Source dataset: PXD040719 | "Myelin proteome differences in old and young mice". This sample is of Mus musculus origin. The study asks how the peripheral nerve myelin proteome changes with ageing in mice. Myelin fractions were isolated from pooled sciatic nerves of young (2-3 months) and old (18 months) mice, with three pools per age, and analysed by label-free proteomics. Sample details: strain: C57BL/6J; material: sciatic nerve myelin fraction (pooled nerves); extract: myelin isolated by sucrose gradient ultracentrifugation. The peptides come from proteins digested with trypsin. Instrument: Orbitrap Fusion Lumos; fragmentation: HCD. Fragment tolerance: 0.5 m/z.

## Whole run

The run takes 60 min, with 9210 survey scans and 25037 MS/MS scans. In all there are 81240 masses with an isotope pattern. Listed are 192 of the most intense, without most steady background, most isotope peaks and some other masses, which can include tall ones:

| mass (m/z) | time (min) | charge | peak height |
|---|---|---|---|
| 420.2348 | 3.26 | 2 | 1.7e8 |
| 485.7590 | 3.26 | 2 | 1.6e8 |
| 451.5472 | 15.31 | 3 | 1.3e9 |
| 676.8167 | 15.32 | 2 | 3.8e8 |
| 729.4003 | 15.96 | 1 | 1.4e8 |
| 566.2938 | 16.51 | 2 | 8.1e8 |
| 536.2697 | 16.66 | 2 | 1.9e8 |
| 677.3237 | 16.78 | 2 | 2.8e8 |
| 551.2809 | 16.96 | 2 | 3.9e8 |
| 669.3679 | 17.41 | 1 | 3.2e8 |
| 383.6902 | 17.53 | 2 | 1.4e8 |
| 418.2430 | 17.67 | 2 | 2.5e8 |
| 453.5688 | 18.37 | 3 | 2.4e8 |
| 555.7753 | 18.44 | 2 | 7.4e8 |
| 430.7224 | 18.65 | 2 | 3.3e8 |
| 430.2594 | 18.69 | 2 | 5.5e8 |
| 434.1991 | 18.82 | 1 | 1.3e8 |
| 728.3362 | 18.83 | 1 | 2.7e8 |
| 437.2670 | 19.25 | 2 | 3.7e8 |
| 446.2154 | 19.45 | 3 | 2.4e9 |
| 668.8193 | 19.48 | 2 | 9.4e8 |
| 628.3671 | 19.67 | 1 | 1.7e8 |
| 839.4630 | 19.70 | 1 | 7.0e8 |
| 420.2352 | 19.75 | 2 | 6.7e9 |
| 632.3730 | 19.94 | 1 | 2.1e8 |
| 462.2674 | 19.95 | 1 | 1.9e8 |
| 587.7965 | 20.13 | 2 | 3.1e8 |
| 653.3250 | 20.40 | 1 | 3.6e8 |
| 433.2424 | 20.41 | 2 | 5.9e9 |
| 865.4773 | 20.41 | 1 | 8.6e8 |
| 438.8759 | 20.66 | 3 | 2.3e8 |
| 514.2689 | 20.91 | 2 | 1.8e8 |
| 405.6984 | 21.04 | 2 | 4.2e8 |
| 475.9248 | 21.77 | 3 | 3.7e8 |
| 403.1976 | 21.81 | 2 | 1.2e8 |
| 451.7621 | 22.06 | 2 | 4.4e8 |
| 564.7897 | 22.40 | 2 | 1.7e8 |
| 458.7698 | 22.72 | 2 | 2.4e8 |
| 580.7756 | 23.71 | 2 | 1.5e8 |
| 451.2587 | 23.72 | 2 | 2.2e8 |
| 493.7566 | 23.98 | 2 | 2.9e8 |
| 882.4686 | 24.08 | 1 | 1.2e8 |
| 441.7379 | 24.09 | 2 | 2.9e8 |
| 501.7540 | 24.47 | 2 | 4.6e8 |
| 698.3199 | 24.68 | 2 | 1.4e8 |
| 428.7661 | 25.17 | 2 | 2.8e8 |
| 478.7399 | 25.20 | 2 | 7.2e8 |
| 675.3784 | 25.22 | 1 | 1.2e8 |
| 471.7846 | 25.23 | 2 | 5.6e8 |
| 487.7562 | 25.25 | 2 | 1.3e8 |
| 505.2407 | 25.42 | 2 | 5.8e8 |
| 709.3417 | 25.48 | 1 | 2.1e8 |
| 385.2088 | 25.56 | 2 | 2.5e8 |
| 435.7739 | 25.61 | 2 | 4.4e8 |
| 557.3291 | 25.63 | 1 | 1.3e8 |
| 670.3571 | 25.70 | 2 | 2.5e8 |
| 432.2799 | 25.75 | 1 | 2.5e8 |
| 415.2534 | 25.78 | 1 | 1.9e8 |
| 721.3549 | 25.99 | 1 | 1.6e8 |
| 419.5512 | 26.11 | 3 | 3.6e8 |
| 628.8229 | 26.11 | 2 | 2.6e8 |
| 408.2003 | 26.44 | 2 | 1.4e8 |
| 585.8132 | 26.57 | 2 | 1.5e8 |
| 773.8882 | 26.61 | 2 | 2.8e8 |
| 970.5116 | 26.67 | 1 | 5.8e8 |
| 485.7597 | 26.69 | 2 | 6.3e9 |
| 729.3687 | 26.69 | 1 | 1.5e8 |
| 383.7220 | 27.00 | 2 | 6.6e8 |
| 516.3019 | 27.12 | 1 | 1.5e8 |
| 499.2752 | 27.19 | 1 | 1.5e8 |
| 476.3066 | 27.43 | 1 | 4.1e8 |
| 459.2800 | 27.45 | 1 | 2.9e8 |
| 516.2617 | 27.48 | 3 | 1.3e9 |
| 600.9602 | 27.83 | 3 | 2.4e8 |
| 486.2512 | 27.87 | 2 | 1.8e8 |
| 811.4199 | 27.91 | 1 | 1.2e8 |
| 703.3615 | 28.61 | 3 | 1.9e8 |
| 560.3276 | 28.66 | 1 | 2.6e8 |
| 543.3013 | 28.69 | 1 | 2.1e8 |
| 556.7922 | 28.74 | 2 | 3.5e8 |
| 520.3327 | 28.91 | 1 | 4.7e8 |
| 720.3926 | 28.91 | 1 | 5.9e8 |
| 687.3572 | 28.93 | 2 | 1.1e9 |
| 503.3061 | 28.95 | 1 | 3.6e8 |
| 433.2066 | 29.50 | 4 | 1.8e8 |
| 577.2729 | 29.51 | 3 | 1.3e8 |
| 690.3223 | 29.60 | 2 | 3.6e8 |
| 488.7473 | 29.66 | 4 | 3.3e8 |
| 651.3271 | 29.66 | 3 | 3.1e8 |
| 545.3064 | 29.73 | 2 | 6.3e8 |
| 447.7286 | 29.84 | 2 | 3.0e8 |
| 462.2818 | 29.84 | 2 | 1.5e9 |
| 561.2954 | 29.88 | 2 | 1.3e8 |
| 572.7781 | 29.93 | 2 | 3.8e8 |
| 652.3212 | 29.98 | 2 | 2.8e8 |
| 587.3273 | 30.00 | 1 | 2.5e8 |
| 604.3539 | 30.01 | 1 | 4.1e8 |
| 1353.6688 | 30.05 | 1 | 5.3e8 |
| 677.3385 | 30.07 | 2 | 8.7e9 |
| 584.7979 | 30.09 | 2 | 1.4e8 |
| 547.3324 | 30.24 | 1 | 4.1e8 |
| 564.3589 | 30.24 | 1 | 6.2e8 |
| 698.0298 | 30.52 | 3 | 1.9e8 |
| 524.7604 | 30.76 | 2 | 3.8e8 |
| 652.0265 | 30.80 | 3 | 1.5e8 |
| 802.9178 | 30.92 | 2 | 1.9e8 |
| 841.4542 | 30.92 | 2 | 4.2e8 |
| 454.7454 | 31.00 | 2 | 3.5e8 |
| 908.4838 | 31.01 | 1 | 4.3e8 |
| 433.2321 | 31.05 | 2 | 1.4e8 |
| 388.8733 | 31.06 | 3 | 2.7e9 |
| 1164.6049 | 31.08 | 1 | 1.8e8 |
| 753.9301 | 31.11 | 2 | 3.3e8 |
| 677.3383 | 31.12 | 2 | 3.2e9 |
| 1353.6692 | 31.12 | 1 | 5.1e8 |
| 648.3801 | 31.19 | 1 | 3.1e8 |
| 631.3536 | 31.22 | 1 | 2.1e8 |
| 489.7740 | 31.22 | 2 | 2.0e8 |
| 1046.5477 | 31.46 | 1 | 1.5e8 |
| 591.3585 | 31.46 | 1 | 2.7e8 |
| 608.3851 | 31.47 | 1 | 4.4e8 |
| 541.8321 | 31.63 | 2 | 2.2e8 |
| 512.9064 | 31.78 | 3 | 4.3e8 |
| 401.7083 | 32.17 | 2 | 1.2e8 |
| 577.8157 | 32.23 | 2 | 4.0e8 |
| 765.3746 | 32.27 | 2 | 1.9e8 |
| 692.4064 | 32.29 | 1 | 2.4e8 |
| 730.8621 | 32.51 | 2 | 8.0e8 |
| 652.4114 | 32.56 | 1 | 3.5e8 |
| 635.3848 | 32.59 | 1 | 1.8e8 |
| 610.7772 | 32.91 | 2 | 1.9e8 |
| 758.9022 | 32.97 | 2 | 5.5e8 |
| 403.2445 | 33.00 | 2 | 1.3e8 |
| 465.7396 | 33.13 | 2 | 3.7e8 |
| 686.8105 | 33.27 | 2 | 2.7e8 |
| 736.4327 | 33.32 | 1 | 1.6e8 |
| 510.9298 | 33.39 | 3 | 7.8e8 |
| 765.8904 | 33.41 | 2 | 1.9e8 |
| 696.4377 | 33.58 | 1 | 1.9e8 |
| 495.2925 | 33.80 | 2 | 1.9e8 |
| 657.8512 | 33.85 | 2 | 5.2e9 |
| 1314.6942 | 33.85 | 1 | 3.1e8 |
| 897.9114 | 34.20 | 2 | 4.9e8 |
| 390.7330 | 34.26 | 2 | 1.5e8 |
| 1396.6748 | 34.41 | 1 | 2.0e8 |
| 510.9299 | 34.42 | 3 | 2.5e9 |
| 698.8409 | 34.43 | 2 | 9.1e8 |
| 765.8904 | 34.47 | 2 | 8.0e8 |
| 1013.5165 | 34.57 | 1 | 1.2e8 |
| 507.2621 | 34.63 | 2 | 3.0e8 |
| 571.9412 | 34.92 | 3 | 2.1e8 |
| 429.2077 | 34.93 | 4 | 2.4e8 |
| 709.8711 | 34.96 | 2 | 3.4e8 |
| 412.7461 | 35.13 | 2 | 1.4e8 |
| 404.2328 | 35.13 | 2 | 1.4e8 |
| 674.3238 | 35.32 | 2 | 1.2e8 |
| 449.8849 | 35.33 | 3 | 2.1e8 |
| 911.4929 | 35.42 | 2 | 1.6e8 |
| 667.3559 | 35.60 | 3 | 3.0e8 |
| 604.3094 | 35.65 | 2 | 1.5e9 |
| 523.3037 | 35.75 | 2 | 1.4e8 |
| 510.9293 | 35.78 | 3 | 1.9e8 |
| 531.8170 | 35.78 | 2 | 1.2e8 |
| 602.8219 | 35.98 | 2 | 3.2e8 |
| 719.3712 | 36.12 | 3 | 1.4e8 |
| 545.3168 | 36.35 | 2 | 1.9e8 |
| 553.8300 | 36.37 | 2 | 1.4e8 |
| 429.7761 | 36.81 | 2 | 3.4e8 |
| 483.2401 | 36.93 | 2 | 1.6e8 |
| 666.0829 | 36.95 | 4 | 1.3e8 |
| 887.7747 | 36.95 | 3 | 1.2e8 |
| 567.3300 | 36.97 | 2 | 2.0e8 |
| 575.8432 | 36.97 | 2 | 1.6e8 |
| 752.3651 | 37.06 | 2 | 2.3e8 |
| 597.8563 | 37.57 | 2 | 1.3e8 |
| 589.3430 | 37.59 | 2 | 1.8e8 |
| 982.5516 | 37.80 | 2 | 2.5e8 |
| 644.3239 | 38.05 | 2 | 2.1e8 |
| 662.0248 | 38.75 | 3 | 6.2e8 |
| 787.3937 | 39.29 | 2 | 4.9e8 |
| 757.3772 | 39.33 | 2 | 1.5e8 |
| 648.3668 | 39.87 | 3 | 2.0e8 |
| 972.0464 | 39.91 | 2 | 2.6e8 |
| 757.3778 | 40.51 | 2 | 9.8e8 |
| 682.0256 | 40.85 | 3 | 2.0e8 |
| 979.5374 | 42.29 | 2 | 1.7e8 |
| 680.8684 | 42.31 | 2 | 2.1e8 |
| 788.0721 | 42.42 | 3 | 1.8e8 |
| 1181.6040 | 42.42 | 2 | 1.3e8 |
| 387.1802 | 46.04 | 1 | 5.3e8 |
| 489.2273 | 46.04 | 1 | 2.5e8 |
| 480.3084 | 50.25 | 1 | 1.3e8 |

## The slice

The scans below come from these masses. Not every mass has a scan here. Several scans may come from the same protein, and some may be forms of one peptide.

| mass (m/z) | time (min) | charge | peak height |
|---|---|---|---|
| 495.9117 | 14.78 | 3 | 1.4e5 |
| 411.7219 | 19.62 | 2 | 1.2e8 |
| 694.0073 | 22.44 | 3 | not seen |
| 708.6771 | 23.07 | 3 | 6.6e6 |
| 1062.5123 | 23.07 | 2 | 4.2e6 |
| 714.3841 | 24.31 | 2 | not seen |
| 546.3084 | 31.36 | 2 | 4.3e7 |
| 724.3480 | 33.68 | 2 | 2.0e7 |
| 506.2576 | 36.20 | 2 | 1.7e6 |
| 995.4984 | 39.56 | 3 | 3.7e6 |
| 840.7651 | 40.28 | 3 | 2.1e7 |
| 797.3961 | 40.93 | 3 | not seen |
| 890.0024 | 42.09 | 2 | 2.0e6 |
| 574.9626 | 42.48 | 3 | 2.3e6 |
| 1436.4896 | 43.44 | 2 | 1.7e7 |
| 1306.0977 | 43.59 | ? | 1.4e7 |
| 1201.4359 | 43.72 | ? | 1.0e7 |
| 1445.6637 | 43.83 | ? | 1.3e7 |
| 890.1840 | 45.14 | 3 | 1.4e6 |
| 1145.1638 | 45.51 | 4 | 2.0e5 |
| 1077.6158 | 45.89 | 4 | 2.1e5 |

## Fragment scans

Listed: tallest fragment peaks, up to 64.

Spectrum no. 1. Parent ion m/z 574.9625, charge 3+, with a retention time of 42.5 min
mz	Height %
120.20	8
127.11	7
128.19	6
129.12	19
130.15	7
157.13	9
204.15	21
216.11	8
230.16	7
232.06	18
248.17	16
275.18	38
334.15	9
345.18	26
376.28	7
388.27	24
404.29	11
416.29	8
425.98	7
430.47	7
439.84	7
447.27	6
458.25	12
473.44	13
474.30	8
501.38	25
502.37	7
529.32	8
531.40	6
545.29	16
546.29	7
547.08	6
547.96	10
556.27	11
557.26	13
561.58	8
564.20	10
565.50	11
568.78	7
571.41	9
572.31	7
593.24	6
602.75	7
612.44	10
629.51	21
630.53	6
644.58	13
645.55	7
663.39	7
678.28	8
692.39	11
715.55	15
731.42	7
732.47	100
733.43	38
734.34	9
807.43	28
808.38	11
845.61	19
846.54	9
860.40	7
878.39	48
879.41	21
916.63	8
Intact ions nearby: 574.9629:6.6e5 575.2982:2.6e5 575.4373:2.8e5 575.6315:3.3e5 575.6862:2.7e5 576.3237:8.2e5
Match: SKEEAFDAICQLIAGK
Probability: 99%
Close rivals: none found
Source protein: Tubulin polymerization-promoting protein family member 3 (Tppp3, Q9CRB6)
Matched peaks:
ion	m/z
y2 +GK	204.15
y3 +A	275.18
y4 +I	388.27
y5 +L	501.38
y6 +Q	629.51
y7 +C	732.47
y8 +I	845.61
y9 +A	916.63
b2 +SK	216.11
b3 +E	345.18
b5 +EA	545.29
b6 +F	692.39
b7 +D	807.43
b7^2+	404.29
b8 +A	878.39
b8^2+	439.84
b10^2+ +IC	547.96
y1-H2O	129.12
b8-H2O	860.40
imm(F)	120.20
y5 13C	502.37
b5 13C	546.29
y6 13C	630.53
y7 13C	733.43
b7 13C	808.38
y8 13C	846.54
b8 13C	879.41

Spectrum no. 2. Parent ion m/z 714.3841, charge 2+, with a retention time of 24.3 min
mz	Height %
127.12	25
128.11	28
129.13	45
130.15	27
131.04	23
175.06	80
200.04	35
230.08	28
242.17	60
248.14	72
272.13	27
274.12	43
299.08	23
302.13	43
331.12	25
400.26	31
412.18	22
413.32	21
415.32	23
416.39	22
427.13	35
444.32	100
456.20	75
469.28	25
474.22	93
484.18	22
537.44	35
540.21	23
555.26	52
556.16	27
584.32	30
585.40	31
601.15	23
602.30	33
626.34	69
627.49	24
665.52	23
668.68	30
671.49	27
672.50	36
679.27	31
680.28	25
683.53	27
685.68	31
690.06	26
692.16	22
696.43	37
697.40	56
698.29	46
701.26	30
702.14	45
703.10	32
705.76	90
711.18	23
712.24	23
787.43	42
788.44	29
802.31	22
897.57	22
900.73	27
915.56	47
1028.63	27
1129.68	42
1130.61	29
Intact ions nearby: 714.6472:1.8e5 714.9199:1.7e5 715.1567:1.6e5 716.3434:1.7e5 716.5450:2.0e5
Match: QAVTLQGQALENR
Probability: 99%
Close rivals: none found
Source protein: Spectrin beta, non-erythrocytic 5 (Sptbn5, A0A571BF02)
Matched peaks:
ion	m/z
y1 +R	175.06
y5	602.30
y7 +GQ	787.43
y8 +Q	915.56
y9 +L	1028.63
y10 +T	1129.68
b2 +QA	200.04
b3 +V	299.08
b4 +T	400.26
y2-NH3	272.13
y10 13C	1130.61

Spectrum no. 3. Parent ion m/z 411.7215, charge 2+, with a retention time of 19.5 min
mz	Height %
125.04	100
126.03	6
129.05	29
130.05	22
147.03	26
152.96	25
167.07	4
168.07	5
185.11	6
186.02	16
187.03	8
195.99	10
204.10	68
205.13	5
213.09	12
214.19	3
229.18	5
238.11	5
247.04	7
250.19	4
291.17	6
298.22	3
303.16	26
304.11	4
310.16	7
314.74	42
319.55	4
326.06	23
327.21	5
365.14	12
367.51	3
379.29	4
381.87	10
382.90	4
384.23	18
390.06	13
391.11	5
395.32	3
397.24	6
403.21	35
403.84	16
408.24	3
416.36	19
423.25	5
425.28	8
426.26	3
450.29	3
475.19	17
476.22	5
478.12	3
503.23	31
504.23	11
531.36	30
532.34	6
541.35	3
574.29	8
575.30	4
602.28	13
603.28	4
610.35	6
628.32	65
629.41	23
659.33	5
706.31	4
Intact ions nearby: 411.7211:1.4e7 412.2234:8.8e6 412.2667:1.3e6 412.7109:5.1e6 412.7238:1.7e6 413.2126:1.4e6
Match: no confident match

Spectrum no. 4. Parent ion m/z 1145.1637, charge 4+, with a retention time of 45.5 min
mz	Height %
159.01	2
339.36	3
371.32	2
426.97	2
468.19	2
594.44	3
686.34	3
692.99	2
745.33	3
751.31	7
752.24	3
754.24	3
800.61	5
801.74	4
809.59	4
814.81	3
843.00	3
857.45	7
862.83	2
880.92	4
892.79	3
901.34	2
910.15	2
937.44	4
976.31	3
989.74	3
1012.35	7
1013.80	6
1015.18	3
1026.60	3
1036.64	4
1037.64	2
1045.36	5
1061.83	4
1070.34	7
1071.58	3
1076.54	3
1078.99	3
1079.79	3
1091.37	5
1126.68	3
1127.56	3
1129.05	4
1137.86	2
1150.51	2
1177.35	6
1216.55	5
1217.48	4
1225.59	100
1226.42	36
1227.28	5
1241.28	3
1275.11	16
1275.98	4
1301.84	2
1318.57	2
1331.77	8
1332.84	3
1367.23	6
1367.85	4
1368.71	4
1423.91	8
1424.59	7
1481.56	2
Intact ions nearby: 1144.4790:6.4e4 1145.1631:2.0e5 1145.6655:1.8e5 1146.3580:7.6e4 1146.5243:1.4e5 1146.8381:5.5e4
Match: VEDPFYWVNPGVLTLIALVPTILLQ(deam)VSVGLVFLFLQHRLR with an M+1 precursor
Probability: 65%
Close rivals: VEDPFYWVNPGVLTLIALVPTILLQVSVGLVFLFLQ(deam)HRLR with an M+1 precursor (20%); VEDPFYWVNPGVLTLIALVPTILLQVSVGLVFLFLQHRLR with an M+2 precursor (5%)
Source protein: Myelin-oligodendrocyte glycoprotein (Mog, Q80YU5)
Matched peaks (top candidate):
ion	m/z
y20^2+	1177.35
y21^2+ +P	1225.59
y22^2+ +V	1275.11
y23^2+ +L	1331.77
b6	751.31
b7 +W	937.44
b8 +V	1036.64
b9 +N	1150.51
y25^2+ or y11-H2O	1423.91
imm(W)	159.01
b6 13C	752.24
b8 13C	1037.64

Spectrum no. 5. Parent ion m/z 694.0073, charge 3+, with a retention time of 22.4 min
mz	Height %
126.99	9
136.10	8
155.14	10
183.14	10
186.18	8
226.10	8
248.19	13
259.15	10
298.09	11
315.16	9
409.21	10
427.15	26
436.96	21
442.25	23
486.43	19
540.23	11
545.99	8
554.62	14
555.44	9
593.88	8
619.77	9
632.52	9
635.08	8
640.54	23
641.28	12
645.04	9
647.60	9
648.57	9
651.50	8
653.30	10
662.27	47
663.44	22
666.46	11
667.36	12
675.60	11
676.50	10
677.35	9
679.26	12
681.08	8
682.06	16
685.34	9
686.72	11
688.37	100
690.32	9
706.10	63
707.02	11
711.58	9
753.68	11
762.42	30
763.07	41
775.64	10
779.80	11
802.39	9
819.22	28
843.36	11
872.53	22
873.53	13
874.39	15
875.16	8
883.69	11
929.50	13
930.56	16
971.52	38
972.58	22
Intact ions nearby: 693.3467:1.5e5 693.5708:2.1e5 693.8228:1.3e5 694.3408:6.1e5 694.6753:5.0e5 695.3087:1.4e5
Match: QGEELLSQSHPQAGEVSQR
Probability: 99%
Close rivals: none found
Source protein: Spectrin beta, non-erythrocytic 5 (Sptbn5, A0A571BF02)
Matched peaks:
ion	m/z
y8	874.39
y9 +P	971.52
y9^2+	486.43
y12^2+ +QSH	662.27
y13^2+ +S	706.10
y14^2+ +L	762.42
y15^2+ +L	819.22
y16^2+ +E	883.69
b2 +QG	186.18
b3 +E	315.16
b3-NH3	298.09
b4-NH3	427.15
b5-NH3	540.23
b6-NH3 or y12-H2O^2+	653.30
prec-H2O^3+	688.37

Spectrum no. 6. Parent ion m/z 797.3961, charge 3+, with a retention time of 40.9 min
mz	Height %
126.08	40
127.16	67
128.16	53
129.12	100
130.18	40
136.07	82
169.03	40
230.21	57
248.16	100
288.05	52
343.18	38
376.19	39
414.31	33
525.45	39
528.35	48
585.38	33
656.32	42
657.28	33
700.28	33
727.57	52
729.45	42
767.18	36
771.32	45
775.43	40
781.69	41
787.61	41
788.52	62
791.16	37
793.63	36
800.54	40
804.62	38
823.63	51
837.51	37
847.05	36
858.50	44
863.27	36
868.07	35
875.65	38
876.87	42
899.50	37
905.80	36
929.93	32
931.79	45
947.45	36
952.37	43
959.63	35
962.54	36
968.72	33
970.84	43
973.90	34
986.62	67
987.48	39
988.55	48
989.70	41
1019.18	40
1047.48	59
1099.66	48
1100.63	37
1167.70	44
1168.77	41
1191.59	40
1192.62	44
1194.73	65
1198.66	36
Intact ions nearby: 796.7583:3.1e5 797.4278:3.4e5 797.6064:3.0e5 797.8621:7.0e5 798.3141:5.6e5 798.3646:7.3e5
Match: RPNGDILGYLVTCEMAQGGAPAR with an M+1 precursor
Probability: 99%
Close rivals: none found
Source protein: Integrin beta-4 (Itgb4, A2A863)
Matched peaks:
ion	m/z
y3 +PAR	343.18
y4 +A	414.31
y6 +GG	528.35
y7 +Q	656.32
y8 +A	727.57
y9 +M	858.50
y12 +TCE	1191.59
b9	986.62
b10 +L	1099.66
b11 +V	1198.66
b17^2+	931.79
b19^2+ +GG	988.55
a1	129.12
prec-H2O^3+	791.16
imm(Y)	136.07
b10 13C	1100.63

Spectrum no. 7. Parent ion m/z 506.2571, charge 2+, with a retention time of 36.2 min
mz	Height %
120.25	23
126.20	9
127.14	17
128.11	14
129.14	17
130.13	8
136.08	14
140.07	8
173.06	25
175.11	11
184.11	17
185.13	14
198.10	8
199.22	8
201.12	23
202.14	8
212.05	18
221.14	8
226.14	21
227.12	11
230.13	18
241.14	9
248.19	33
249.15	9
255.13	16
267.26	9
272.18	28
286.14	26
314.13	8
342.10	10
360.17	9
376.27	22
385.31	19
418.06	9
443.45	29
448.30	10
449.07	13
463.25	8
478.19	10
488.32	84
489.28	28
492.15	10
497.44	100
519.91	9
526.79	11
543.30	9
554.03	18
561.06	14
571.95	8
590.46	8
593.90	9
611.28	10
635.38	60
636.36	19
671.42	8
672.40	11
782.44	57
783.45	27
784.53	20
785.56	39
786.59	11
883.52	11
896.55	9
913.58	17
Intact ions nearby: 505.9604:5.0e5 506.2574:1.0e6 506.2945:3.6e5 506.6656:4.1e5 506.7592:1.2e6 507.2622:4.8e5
Match: QTFFCLPR
Probability: 99%
Close rivals: none found
Source protein: Dual specificity protein phosphatase 15 (Dusp15, Q8R4V2)
Matched peaks:
ion	m/z
y1 +R	175.11
y2 +P	272.18
y3 +L	385.31
y4 +C	488.32
y5 +F	635.38
y6 +F	782.44
y7 +T	883.52
b2 +QT	230.13
y2-NH3	255.13
b2-H2O	212.05
b3-NH3	360.17
prec-H2O^2+	497.44
imm(F)	120.25
y4 13C	489.28
y5 13C	636.36
y6 13C	783.45

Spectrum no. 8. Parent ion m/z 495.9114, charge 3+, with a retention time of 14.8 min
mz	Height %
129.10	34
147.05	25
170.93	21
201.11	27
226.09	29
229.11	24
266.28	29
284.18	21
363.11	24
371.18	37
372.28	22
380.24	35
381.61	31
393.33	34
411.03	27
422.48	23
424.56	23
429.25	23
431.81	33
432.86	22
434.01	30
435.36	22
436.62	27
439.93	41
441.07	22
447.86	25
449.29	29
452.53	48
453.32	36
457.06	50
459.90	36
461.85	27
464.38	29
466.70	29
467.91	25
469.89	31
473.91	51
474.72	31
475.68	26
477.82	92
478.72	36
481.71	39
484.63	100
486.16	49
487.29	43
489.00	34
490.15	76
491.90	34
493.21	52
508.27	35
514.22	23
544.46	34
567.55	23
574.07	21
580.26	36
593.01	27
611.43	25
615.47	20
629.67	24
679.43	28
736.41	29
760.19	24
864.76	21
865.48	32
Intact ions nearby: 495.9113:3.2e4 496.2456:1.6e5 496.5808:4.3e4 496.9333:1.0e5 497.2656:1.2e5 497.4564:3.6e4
Match: HQNLENEIHSHK
Probability: 99%
Close rivals: none found
Source protein: Spectrin beta, non-erythrocytic 5 (Sptbn5, A0A571BF02)
Matched peaks:
ion	m/z
y1 +K	147.05
y2 +H	284.18
y3 +S	371.18
y4 +H	508.27
b3 +HQN	380.24
b4 +L	493.21
b6 +EN	736.41
b7 +E	865.48
y1-H2O	129.10
b3-NH3	363.11
b10-H2O^2+	593.01

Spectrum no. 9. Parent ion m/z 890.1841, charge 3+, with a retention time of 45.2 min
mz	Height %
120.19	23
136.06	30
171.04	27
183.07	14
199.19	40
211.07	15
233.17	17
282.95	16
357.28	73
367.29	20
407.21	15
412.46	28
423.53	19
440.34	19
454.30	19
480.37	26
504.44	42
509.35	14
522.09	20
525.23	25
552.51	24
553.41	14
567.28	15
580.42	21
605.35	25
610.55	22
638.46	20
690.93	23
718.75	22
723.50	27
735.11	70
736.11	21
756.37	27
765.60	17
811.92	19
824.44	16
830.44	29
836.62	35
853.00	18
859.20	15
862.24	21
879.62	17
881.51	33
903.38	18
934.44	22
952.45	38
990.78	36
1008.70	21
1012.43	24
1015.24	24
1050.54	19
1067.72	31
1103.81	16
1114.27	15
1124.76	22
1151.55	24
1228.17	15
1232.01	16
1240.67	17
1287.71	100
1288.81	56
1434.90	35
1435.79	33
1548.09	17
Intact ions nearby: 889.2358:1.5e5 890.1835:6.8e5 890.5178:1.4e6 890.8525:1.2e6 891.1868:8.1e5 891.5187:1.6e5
Match: VVAGILGLLATLLFGYDAYITFPLK
Probability: 99%
Close rivals: none found
Source protein: Proteolipid protein 2 (Plp2, Q9R1Q7)
Matched peaks:
ion	m/z
y3 +PLK	357.28
y4 +F	504.44
y5 +T	605.35
y7 +YI	881.51
y8 +A	952.45
y9 +D	1067.72
y11 +GY	1287.71
y12 +F	1434.90
b2 +VV	199.19
b5 +AGI	440.34
b7 +LG	610.55
b8 +L	723.50
b9 +L	836.62
b10^2+ +A	454.30
b11 +T	1008.70
b17^2+	859.20
y13-H2O^2+	765.60
b12-H2O^2+	552.51
a10	879.62
imm(F)	120.19
imm(Y)	136.06
y11 13C	1288.81
y12 13C	1435.79

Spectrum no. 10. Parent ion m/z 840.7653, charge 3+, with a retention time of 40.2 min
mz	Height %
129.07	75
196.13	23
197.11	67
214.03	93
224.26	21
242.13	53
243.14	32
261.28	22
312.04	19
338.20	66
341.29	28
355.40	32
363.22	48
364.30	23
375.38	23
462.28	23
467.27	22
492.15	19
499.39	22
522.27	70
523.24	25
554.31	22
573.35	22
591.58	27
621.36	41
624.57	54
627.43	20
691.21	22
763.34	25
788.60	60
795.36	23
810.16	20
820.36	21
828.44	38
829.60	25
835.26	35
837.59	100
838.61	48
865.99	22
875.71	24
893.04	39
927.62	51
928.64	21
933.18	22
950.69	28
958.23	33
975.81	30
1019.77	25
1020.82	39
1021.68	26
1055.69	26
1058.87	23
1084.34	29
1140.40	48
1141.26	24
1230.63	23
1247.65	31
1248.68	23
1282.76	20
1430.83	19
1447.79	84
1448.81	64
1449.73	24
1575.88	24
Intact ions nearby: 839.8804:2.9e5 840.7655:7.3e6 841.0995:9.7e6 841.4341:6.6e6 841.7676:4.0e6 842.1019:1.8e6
Match: QLLESFQVKPCPEAISEVFNNK
Probability: 99%
Close rivals: none found
Source protein: CD9 antigen (Cd9, P40240)
Matched peaks:
ion	m/z
y2 +NK	261.28
y4 +FN	522.27
y5 +V	621.36
y11	1247.65
y11^2+	624.57
y13 +PC	1447.79
y14 +K	1575.88
y14^2+	788.60
y17^2+ +FQV	975.81
y20^2+ +LES	1140.40
b2 +QL	242.13
b3 +L	355.40
b17^2+	950.69
y1-H2O	129.07
y7-NH3	820.36
y11-NH3	1230.63
b2-H2O	224.26
b3-NH3	338.20
b4-NH3	467.27
b5-NH3	554.31
b7-H2O	828.44
b9-H2O	1055.69
y4 13C	523.24
b7-H2O 13C	829.60
y11 13C	1248.68
y13 13C	1448.81

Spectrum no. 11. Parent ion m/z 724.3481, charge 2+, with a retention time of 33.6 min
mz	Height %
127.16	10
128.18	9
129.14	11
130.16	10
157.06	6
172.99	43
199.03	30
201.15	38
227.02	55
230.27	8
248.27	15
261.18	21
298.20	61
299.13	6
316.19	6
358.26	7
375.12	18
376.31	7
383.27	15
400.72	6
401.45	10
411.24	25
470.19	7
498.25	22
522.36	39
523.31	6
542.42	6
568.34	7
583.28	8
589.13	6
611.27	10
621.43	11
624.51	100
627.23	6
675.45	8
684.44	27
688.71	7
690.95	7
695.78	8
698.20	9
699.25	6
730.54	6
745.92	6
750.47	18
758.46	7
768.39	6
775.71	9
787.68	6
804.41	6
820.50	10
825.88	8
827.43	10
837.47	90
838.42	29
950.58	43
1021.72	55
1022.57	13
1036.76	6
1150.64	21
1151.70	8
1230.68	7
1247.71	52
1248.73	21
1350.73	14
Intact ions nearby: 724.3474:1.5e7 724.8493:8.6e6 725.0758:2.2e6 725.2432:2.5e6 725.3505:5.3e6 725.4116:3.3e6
Against scan 10, this peptide measures about 1072.59 Da lighter. Recurring here: scan 10's y2, y4, y5, y11 and y11^2+.
Match: PCPEAISEVFNNK
Probability: 99%
Close rivals: none found
Source protein: CD9 antigen (Cd9, P40240)
Matched peaks:
ion	m/z
y2 +NK	261.18
y4 +FN	522.36
y5 +V	621.43
y6 +E	750.47
y7 +S	837.47
y8 +I	950.58
y9 +A	1021.72
y10 +E	1150.64
y11 +P	1247.71
y11^2+	624.51
y12 +C	1350.73
b2 +PC	201.15
b3 +P	298.20
b5 +EA	498.25
b6 +I	611.27
b8 +SE	827.43
y1-H2O	129.14
y3-NH3	358.26
y7-NH3	820.50
y11-NH3	1230.68
a2	172.99
a5	470.19
a6	583.28
y4 13C	523.31
y7 13C	838.42
y9 13C	1022.57
y10 13C	1151.70
y11 13C	1248.73

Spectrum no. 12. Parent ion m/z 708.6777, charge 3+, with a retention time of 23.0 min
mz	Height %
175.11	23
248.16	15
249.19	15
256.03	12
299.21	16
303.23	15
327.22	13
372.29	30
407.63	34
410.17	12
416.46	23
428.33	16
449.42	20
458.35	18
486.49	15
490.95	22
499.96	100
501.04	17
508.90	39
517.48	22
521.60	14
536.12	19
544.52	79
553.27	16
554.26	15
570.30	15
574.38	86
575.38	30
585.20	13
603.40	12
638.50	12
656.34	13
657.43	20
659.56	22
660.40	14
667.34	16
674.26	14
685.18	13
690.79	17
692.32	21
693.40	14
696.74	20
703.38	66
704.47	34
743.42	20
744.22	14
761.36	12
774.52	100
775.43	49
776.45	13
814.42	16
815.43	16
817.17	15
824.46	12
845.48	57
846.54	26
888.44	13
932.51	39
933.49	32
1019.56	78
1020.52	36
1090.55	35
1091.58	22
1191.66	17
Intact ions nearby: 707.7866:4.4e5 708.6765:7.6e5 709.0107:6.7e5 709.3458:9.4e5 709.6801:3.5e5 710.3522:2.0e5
Match: QGSATSAASATTASSAAEGTLQR
Probability: 99%
Close rivals: none found
Source protein: Dual specificity protein phosphatase 15 (Dusp15, Q8R4V2)
Matched peaks:
ion	m/z
y1 +R	175.11
y2 +Q	303.23
y4 +TL	517.48
y5 +G	574.38
y6 +E	703.38
y7 +A	774.52
y8 +A	845.48
y9 +S	932.51
y10 +S	1019.56
y11 +A	1090.55
y12 +T	1191.66
b7	603.40
b8 +A	674.26
b9 +S	761.36
b13^2+	553.27
b4-NH3	327.22
b8-H2O	656.34
b9-H2O	743.42
b10-H2O	814.42
b12-H2O^2+	508.90
b13-H2O^2+	544.52
y5 13C	575.38
y6 13C	704.47
y7 13C	775.43
y8 13C	846.54
y10 13C	1020.52
y11 13C	1091.58

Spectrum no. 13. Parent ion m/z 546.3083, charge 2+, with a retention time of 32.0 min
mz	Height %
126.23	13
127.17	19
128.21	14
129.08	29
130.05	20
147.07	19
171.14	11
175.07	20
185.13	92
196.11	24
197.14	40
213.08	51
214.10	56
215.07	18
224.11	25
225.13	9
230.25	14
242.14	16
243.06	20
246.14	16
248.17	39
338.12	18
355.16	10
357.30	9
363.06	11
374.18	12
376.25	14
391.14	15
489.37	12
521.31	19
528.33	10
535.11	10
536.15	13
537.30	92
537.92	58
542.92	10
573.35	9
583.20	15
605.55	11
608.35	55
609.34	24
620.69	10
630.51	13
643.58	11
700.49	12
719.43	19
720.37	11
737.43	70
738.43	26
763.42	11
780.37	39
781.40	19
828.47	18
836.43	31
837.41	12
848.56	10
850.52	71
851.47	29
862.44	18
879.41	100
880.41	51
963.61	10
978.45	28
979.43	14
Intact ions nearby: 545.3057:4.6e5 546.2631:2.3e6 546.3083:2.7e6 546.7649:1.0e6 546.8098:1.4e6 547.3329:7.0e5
Relative to scan 10, this peptide measures about 1428.67 Da lighter. Recurring here: scan 10's b2 and b3. Moved by the same mass: that scan's y14 to 147.07 (y1 here).
Match: QLLESFQVK
Probability: 99%
Close rivals: none found
Source protein: CD9 antigen (Cd9, P40240)
Matched peaks:
ion	m/z
y1 +K	147.07
y2 +V	246.14
y3 +Q	374.18
y4 +F	521.31
y5 +S	608.35
y6 +E	737.43
y7 +L	850.52
y8 +L	963.61
b2 +QL	242.14
b3 +L	355.16
y1-H2O	129.08
y3-NH3	357.30
y6-H2O	719.43
b2-H2O	224.11
b3-NH3	338.12
b6-H2O	700.49
b7-H2O	828.47
a2	214.10
prec-H2O^2+	537.30
y5 13C	609.34
y6-H2O 13C	720.37
y6 13C	738.43
y7 13C	851.47

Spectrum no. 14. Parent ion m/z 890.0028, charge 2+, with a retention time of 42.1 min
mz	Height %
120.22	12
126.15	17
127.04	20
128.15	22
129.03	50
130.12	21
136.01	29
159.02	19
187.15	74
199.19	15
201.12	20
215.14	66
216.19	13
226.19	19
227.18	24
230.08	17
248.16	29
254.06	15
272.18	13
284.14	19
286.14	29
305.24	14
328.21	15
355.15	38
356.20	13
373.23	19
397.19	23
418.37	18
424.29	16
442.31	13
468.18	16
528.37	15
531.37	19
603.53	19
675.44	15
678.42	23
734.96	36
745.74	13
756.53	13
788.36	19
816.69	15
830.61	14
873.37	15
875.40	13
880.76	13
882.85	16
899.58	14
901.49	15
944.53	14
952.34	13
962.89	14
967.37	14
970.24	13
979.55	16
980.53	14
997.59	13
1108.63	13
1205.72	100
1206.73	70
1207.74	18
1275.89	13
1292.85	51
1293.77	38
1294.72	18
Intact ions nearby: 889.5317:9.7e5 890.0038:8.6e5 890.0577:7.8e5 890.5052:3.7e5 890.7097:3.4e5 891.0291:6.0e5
Match: unassigned

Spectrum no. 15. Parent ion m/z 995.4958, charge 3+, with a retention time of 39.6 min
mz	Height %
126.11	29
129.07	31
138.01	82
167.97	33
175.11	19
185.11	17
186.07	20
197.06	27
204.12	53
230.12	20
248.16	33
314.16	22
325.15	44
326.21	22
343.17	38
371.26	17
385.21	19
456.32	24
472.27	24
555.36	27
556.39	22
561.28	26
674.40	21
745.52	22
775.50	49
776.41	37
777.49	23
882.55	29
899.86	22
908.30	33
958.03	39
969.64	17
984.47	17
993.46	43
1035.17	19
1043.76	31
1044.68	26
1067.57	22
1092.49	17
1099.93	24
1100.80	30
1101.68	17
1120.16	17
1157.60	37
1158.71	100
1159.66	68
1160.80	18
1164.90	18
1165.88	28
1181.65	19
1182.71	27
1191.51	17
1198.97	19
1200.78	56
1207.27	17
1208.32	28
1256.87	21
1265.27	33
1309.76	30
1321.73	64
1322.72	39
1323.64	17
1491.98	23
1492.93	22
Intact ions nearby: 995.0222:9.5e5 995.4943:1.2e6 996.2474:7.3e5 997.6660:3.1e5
Match: LTQLEAELTAVQDENFN(deam)ANHALSGLER
Probability: 40%
Close rivals: LTQLEAELTAVQDEN(deam)FNANHALSGLER (30%); LTQLEAELTAVQ(deam)DENFNANHALSGLER (20%)
Source protein: Laminin subunit beta-2 (Lamb2, Q61292)
Matched peaks (top candidate):
ion	m/z
y1 +R	175.11
y5	561.28
y6 +L	674.40
y7 +A	745.52
y8 +H	882.55
y10 +AN	1067.57
y11 +N(deam)	1182.71
y16^2+	908.30
y18^2+ +AV	993.46
y20^2+ +LT	1100.80
y21^2+ +E	1164.90
y22^2+ +A	1200.78
y23^2+ +E	1265.27
y24^2+ +L	1321.73
b3 +LTQ	343.17
b4 +L	456.32
y18-H2O^2+	984.47
y19-H2O^2+	1035.17
b2-H2O	197.06
b3-H2O	325.15
y17^2+ or y26^3+	958.03

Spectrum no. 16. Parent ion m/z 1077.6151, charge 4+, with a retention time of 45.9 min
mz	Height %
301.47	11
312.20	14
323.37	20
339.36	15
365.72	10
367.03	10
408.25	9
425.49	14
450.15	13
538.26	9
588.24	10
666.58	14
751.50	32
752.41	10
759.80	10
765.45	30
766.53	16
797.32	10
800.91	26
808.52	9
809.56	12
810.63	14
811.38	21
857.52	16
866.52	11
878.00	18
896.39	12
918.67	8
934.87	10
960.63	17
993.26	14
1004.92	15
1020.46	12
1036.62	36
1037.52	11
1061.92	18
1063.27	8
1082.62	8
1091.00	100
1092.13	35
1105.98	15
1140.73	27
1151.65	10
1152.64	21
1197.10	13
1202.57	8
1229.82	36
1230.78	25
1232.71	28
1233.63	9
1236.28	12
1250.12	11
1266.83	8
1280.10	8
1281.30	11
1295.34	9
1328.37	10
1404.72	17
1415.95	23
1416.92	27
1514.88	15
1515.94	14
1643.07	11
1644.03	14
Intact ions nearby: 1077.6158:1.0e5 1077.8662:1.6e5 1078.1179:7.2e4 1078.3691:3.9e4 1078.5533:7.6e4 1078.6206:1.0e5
Match: VEDPFYWVN(deam)PGVLTLIALVPTILLQVSVGLVFLFLQHR
Probability: 55%
Close rivals: VEDPFYWVNPGVLTLIALVPTILLQVSVGLVFLFLQHR with an M+1 precursor (25%); VEDPFYWVNPGVLTLIALVPTILLQ(deam)VSVGLVFLFLQHR (5%)
Source protein: Myelin-oligodendrocyte glycoprotein (Mog, Q80YU5)
Matched peaks (top candidate):
ion	m/z
y2 +HR	312.20
y7	960.63
y10 +GLV	1229.82
y12 +SV	1415.95
y13 +V	1514.88
y14 +Q	1643.07
y19^2+	1091.00
y21^2+ +LV	1197.10
y22^2+ +A	1232.71
b5	588.24
b6 +Y	751.50
b8 +WV	1036.62
b9 +N(deam)	1151.65
b12 +PGV	1404.72
y23-H2O^2+	1280.10
b6 13C	752.41
b8 13C	1037.52
y10 13C	1230.78
y13 13C	1515.94

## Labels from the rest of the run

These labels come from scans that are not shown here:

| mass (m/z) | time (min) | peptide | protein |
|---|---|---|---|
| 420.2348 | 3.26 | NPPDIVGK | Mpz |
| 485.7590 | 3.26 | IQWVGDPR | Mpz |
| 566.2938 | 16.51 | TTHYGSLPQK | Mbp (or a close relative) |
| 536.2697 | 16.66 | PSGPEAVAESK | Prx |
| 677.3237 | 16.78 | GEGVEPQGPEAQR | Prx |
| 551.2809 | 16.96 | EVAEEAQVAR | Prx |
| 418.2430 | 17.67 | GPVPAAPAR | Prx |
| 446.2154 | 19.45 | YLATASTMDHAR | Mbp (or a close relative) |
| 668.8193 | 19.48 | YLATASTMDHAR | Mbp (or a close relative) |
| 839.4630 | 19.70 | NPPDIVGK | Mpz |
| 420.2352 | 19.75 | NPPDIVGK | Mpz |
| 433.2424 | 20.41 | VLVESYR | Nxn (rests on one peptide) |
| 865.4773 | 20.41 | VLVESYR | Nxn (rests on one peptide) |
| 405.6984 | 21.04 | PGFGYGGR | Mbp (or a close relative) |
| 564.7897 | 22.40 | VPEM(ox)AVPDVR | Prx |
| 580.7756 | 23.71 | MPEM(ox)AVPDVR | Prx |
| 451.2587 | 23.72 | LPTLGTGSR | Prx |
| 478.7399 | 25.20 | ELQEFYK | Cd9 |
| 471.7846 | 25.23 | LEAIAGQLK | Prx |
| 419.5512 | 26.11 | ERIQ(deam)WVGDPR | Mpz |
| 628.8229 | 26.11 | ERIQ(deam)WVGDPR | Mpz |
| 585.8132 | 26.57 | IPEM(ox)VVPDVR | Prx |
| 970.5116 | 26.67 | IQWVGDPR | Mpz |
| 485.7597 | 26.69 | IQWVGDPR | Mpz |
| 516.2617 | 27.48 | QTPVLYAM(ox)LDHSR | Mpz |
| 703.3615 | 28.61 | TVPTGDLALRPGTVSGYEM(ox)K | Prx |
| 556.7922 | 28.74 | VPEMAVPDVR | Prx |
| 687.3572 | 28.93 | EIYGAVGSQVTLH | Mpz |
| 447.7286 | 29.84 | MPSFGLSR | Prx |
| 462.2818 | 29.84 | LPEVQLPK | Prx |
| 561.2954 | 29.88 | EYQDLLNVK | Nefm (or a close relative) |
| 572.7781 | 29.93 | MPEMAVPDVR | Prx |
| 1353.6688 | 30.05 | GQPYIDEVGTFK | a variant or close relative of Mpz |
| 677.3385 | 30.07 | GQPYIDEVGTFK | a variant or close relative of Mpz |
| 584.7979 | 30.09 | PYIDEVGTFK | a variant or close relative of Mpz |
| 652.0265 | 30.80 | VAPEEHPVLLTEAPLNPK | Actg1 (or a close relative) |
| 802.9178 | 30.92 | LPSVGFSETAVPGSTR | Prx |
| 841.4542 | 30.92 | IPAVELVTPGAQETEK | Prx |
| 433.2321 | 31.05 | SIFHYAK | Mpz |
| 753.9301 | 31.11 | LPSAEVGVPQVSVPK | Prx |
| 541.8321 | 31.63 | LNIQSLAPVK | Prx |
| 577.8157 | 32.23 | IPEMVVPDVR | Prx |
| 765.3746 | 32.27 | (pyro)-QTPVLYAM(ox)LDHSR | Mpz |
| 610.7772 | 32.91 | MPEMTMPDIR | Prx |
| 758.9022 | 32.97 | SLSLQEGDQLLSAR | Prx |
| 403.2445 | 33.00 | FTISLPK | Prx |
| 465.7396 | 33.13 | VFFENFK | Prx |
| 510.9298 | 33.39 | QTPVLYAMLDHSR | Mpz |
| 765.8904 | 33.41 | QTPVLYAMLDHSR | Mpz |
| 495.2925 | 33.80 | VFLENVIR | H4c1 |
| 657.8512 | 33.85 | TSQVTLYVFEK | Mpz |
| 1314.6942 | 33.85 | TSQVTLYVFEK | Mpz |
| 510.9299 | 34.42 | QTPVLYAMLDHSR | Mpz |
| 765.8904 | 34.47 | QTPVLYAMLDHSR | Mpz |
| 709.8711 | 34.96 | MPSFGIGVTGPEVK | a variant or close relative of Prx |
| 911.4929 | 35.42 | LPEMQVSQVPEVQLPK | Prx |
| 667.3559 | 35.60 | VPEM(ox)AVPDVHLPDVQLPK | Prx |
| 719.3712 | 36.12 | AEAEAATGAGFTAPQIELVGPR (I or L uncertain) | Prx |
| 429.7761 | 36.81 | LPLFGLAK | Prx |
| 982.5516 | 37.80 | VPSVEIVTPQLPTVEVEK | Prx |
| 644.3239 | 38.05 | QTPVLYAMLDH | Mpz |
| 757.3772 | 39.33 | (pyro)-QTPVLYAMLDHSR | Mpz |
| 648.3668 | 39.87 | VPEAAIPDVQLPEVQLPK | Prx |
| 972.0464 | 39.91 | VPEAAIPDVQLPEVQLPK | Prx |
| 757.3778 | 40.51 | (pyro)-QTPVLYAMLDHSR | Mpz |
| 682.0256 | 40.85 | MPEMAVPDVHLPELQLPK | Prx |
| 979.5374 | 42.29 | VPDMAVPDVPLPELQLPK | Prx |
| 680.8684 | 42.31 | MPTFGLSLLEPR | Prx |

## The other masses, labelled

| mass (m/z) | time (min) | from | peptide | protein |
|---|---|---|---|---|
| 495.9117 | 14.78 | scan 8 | HQNLENEIHSHK | Sptbn5 |
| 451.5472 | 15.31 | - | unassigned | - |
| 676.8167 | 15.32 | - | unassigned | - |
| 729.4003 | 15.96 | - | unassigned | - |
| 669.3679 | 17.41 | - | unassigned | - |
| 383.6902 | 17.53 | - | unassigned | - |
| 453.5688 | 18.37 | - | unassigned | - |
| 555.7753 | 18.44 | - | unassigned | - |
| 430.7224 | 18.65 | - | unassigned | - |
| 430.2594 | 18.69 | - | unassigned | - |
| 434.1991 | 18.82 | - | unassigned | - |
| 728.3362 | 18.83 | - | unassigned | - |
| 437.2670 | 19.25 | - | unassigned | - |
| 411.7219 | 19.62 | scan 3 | unassigned | - |
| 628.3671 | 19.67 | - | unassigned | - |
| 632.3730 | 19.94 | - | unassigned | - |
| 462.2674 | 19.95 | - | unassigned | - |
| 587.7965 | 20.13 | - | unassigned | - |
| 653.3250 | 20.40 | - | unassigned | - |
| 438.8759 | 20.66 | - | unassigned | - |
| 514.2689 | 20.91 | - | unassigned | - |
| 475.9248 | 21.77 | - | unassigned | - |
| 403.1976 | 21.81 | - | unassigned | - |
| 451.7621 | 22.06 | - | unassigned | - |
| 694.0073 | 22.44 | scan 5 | QGEELLSQSHPQAGEVSQR | Sptbn5 |
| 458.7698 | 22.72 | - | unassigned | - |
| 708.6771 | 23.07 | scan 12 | QGSATSAASATTASSAAEGTLQR | Dusp15 |
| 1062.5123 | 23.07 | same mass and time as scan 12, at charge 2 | QGSATSAASATTASSAAEGTLQR | Dusp15 |
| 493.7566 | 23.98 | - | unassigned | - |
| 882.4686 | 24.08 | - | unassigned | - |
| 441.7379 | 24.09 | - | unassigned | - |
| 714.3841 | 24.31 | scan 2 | QAVTLQGQALENR | Sptbn5 |
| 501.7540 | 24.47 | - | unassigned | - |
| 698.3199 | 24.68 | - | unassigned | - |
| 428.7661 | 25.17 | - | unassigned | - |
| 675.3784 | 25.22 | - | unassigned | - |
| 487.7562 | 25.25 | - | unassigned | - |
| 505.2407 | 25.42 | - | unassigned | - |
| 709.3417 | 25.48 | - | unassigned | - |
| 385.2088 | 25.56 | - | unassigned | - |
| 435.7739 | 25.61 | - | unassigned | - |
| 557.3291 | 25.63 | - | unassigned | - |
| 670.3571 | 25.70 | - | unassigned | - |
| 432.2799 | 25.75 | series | likely an ethoxylated polymer, in a series with steps of C2H4O | - |
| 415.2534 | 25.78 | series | likely an ethoxylated polymer, in a series with steps of C2H4O | - |
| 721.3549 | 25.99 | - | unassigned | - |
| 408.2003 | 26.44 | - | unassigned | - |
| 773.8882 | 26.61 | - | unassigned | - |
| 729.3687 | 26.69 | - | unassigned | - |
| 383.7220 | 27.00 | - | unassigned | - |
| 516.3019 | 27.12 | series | likely an ethoxylated polymer, in a series with steps of C2H4O | - |
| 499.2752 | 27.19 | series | likely an ethoxylated polymer, in a series with steps of C2H4O | - |
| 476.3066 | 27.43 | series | likely an ethoxylated polymer, in a series with steps of C2H4O | - |
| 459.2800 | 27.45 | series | likely an ethoxylated polymer, in a series with steps of C2H4O | - |
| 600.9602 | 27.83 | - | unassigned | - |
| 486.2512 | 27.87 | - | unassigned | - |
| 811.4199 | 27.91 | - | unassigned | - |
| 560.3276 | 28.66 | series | likely an ethoxylated polymer, in a series with steps of C2H4O | - |
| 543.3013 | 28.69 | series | likely an ethoxylated polymer, in a series with steps of C2H4O | - |
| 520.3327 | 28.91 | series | likely an ethoxylated polymer, in a series with steps of C2H4O | - |
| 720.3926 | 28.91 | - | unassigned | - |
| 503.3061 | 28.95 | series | likely an ethoxylated polymer, in a series with steps of C2H4O | - |
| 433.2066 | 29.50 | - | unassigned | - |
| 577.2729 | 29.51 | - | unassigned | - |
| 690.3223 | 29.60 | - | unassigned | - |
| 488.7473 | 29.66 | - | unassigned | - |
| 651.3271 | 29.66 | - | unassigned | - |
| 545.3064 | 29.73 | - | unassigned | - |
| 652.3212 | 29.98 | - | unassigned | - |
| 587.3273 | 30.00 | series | likely an ethoxylated polymer, in a series with steps of C2H4O | - |
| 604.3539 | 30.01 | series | likely an ethoxylated polymer, in a series with steps of C2H4O | - |
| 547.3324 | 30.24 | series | likely an ethoxylated polymer, in a series with steps of C2H4O | - |
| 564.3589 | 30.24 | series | likely an ethoxylated polymer, in a series with steps of C2H4O | - |
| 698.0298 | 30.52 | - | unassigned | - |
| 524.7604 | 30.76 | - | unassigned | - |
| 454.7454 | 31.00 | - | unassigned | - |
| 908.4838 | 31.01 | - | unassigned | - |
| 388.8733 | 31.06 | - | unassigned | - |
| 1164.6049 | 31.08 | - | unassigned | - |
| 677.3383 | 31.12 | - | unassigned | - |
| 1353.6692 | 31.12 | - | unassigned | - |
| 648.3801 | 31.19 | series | likely an ethoxylated polymer, in a series with steps of C2H4O | - |
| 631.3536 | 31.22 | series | likely an ethoxylated polymer, in a series with steps of C2H4O | - |
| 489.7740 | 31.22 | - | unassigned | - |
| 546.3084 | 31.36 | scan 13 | QLLESFQVK | Cd9 |
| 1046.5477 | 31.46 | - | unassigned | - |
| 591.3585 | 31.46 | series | likely an ethoxylated polymer, in a series with steps of C2H4O | - |
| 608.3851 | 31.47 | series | likely an ethoxylated polymer, in a series with steps of C2H4O | - |
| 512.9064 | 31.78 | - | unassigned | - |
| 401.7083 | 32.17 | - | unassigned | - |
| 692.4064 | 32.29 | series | likely an ethoxylated polymer, in a series with steps of C2H4O | - |
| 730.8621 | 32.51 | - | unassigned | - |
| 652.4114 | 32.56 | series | likely an ethoxylated polymer, in a series with steps of C2H4O | - |
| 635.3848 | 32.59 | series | likely an ethoxylated polymer, in a series with steps of C2H4O | - |
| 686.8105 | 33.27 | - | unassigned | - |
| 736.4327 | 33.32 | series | likely an ethoxylated polymer, in a series with steps of C2H4O | - |
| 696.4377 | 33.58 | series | likely an ethoxylated polymer, in a series with steps of C2H4O | - |
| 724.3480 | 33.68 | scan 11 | PCPEAISEVFNNK | Cd9 |
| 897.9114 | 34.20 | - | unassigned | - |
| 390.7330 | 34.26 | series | likely an ethoxylated polymer, in a series with steps of C2H4O | - |
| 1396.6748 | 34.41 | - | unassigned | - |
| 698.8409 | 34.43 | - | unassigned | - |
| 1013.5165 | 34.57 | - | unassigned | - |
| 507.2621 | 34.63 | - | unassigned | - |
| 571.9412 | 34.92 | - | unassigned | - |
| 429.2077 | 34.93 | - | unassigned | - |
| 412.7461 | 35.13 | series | likely an ethoxylated polymer, in a series with steps of C2H4O | - |
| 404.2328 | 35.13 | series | likely an ethoxylated polymer, in a series with steps of C2H4O | - |
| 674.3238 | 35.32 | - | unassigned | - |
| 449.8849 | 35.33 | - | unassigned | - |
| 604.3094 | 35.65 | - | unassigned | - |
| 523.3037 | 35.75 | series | likely an ethoxylated polymer, in a series with steps of C2H4O | - |
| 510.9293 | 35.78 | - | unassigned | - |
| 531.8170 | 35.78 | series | likely an ethoxylated polymer, in a series with steps of C2H4O | - |
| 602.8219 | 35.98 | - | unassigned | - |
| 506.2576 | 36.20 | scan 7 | QTFFCLPR | Dusp15 |
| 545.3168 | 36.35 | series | likely an ethoxylated polymer, in a series with steps of C2H4O | - |
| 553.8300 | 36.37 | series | likely an ethoxylated polymer, in a series with steps of C2H4O | - |
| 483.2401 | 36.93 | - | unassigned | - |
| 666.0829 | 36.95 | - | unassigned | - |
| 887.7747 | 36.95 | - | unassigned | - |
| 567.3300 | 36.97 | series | likely an ethoxylated polymer, in a series with steps of C2H4O | - |
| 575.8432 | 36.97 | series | likely an ethoxylated polymer, in a series with steps of C2H4O | - |
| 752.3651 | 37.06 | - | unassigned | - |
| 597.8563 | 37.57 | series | likely an ethoxylated polymer, in a series with steps of C2H4O | - |
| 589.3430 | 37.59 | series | likely an ethoxylated polymer, in a series with steps of C2H4O | - |
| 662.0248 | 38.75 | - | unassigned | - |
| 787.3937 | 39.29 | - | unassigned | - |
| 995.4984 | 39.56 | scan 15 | LTQLEAELTAVQDENFN(deam)ANHALSGLER (site uncertain) | Lamb2 |
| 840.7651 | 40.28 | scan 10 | QLLESFQVKPCPEAISEVFNNK | Cd9 |
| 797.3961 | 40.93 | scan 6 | RPNGDILGYLVTCEMAQGGAPAR with an M+1 precursor | Itgb4 |
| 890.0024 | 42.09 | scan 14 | unassigned | - |
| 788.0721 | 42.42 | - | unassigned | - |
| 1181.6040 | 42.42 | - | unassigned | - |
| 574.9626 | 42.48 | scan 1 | SKEEAFDAICQLIAGK | Tppp3 |
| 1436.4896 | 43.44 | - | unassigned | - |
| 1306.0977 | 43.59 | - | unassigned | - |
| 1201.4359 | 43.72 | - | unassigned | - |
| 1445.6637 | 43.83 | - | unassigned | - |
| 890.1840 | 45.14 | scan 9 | VVAGILGLLATLLFGYDAYITFPLK | Plp2 |
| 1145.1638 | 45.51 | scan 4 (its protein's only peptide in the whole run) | VEDPFYWVNPGVLTLIALVPTILLQ(deam)VSVGLVFLFLQHRLR with an M+1 precursor (uncertain) | Mog (rests on one peptide) |
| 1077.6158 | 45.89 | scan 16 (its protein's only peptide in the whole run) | VEDPFYWVN(deam)PGVLTLIALVPTILLQVSVGLVFLFLQHR (uncertain) | Mog (rests on one peptide) |
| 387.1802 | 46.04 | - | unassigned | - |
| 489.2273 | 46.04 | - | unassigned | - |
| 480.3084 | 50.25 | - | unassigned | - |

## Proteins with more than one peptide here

- Scans 2, 5 and 8: 3 peptides of Spectrin beta, non-erythrocytic 5 (Sptbn5, A0A571BF02). These scans cover residues 2241-2259, 2272-2284 and 2960-2971 of its 3624 residues.
- Scans 4 and 16: 2 peptides of Myelin-oligodendrocyte glycoprotein (Mog, Q80YU5). These scans cover residues 171-210 of its 274 residues.
- Scans 7 and 12: 2 peptides of Dual specificity protein phosphatase 15 (Dusp15, Q8R4V2). These scans cover residues 177-199 and 220-227 of its 235 residues.
- Scans 10, 11 and 13: 3 peptides of CD9 antigen (Cd9, P40240). These scans cover residues 169-190 of its 226 residues.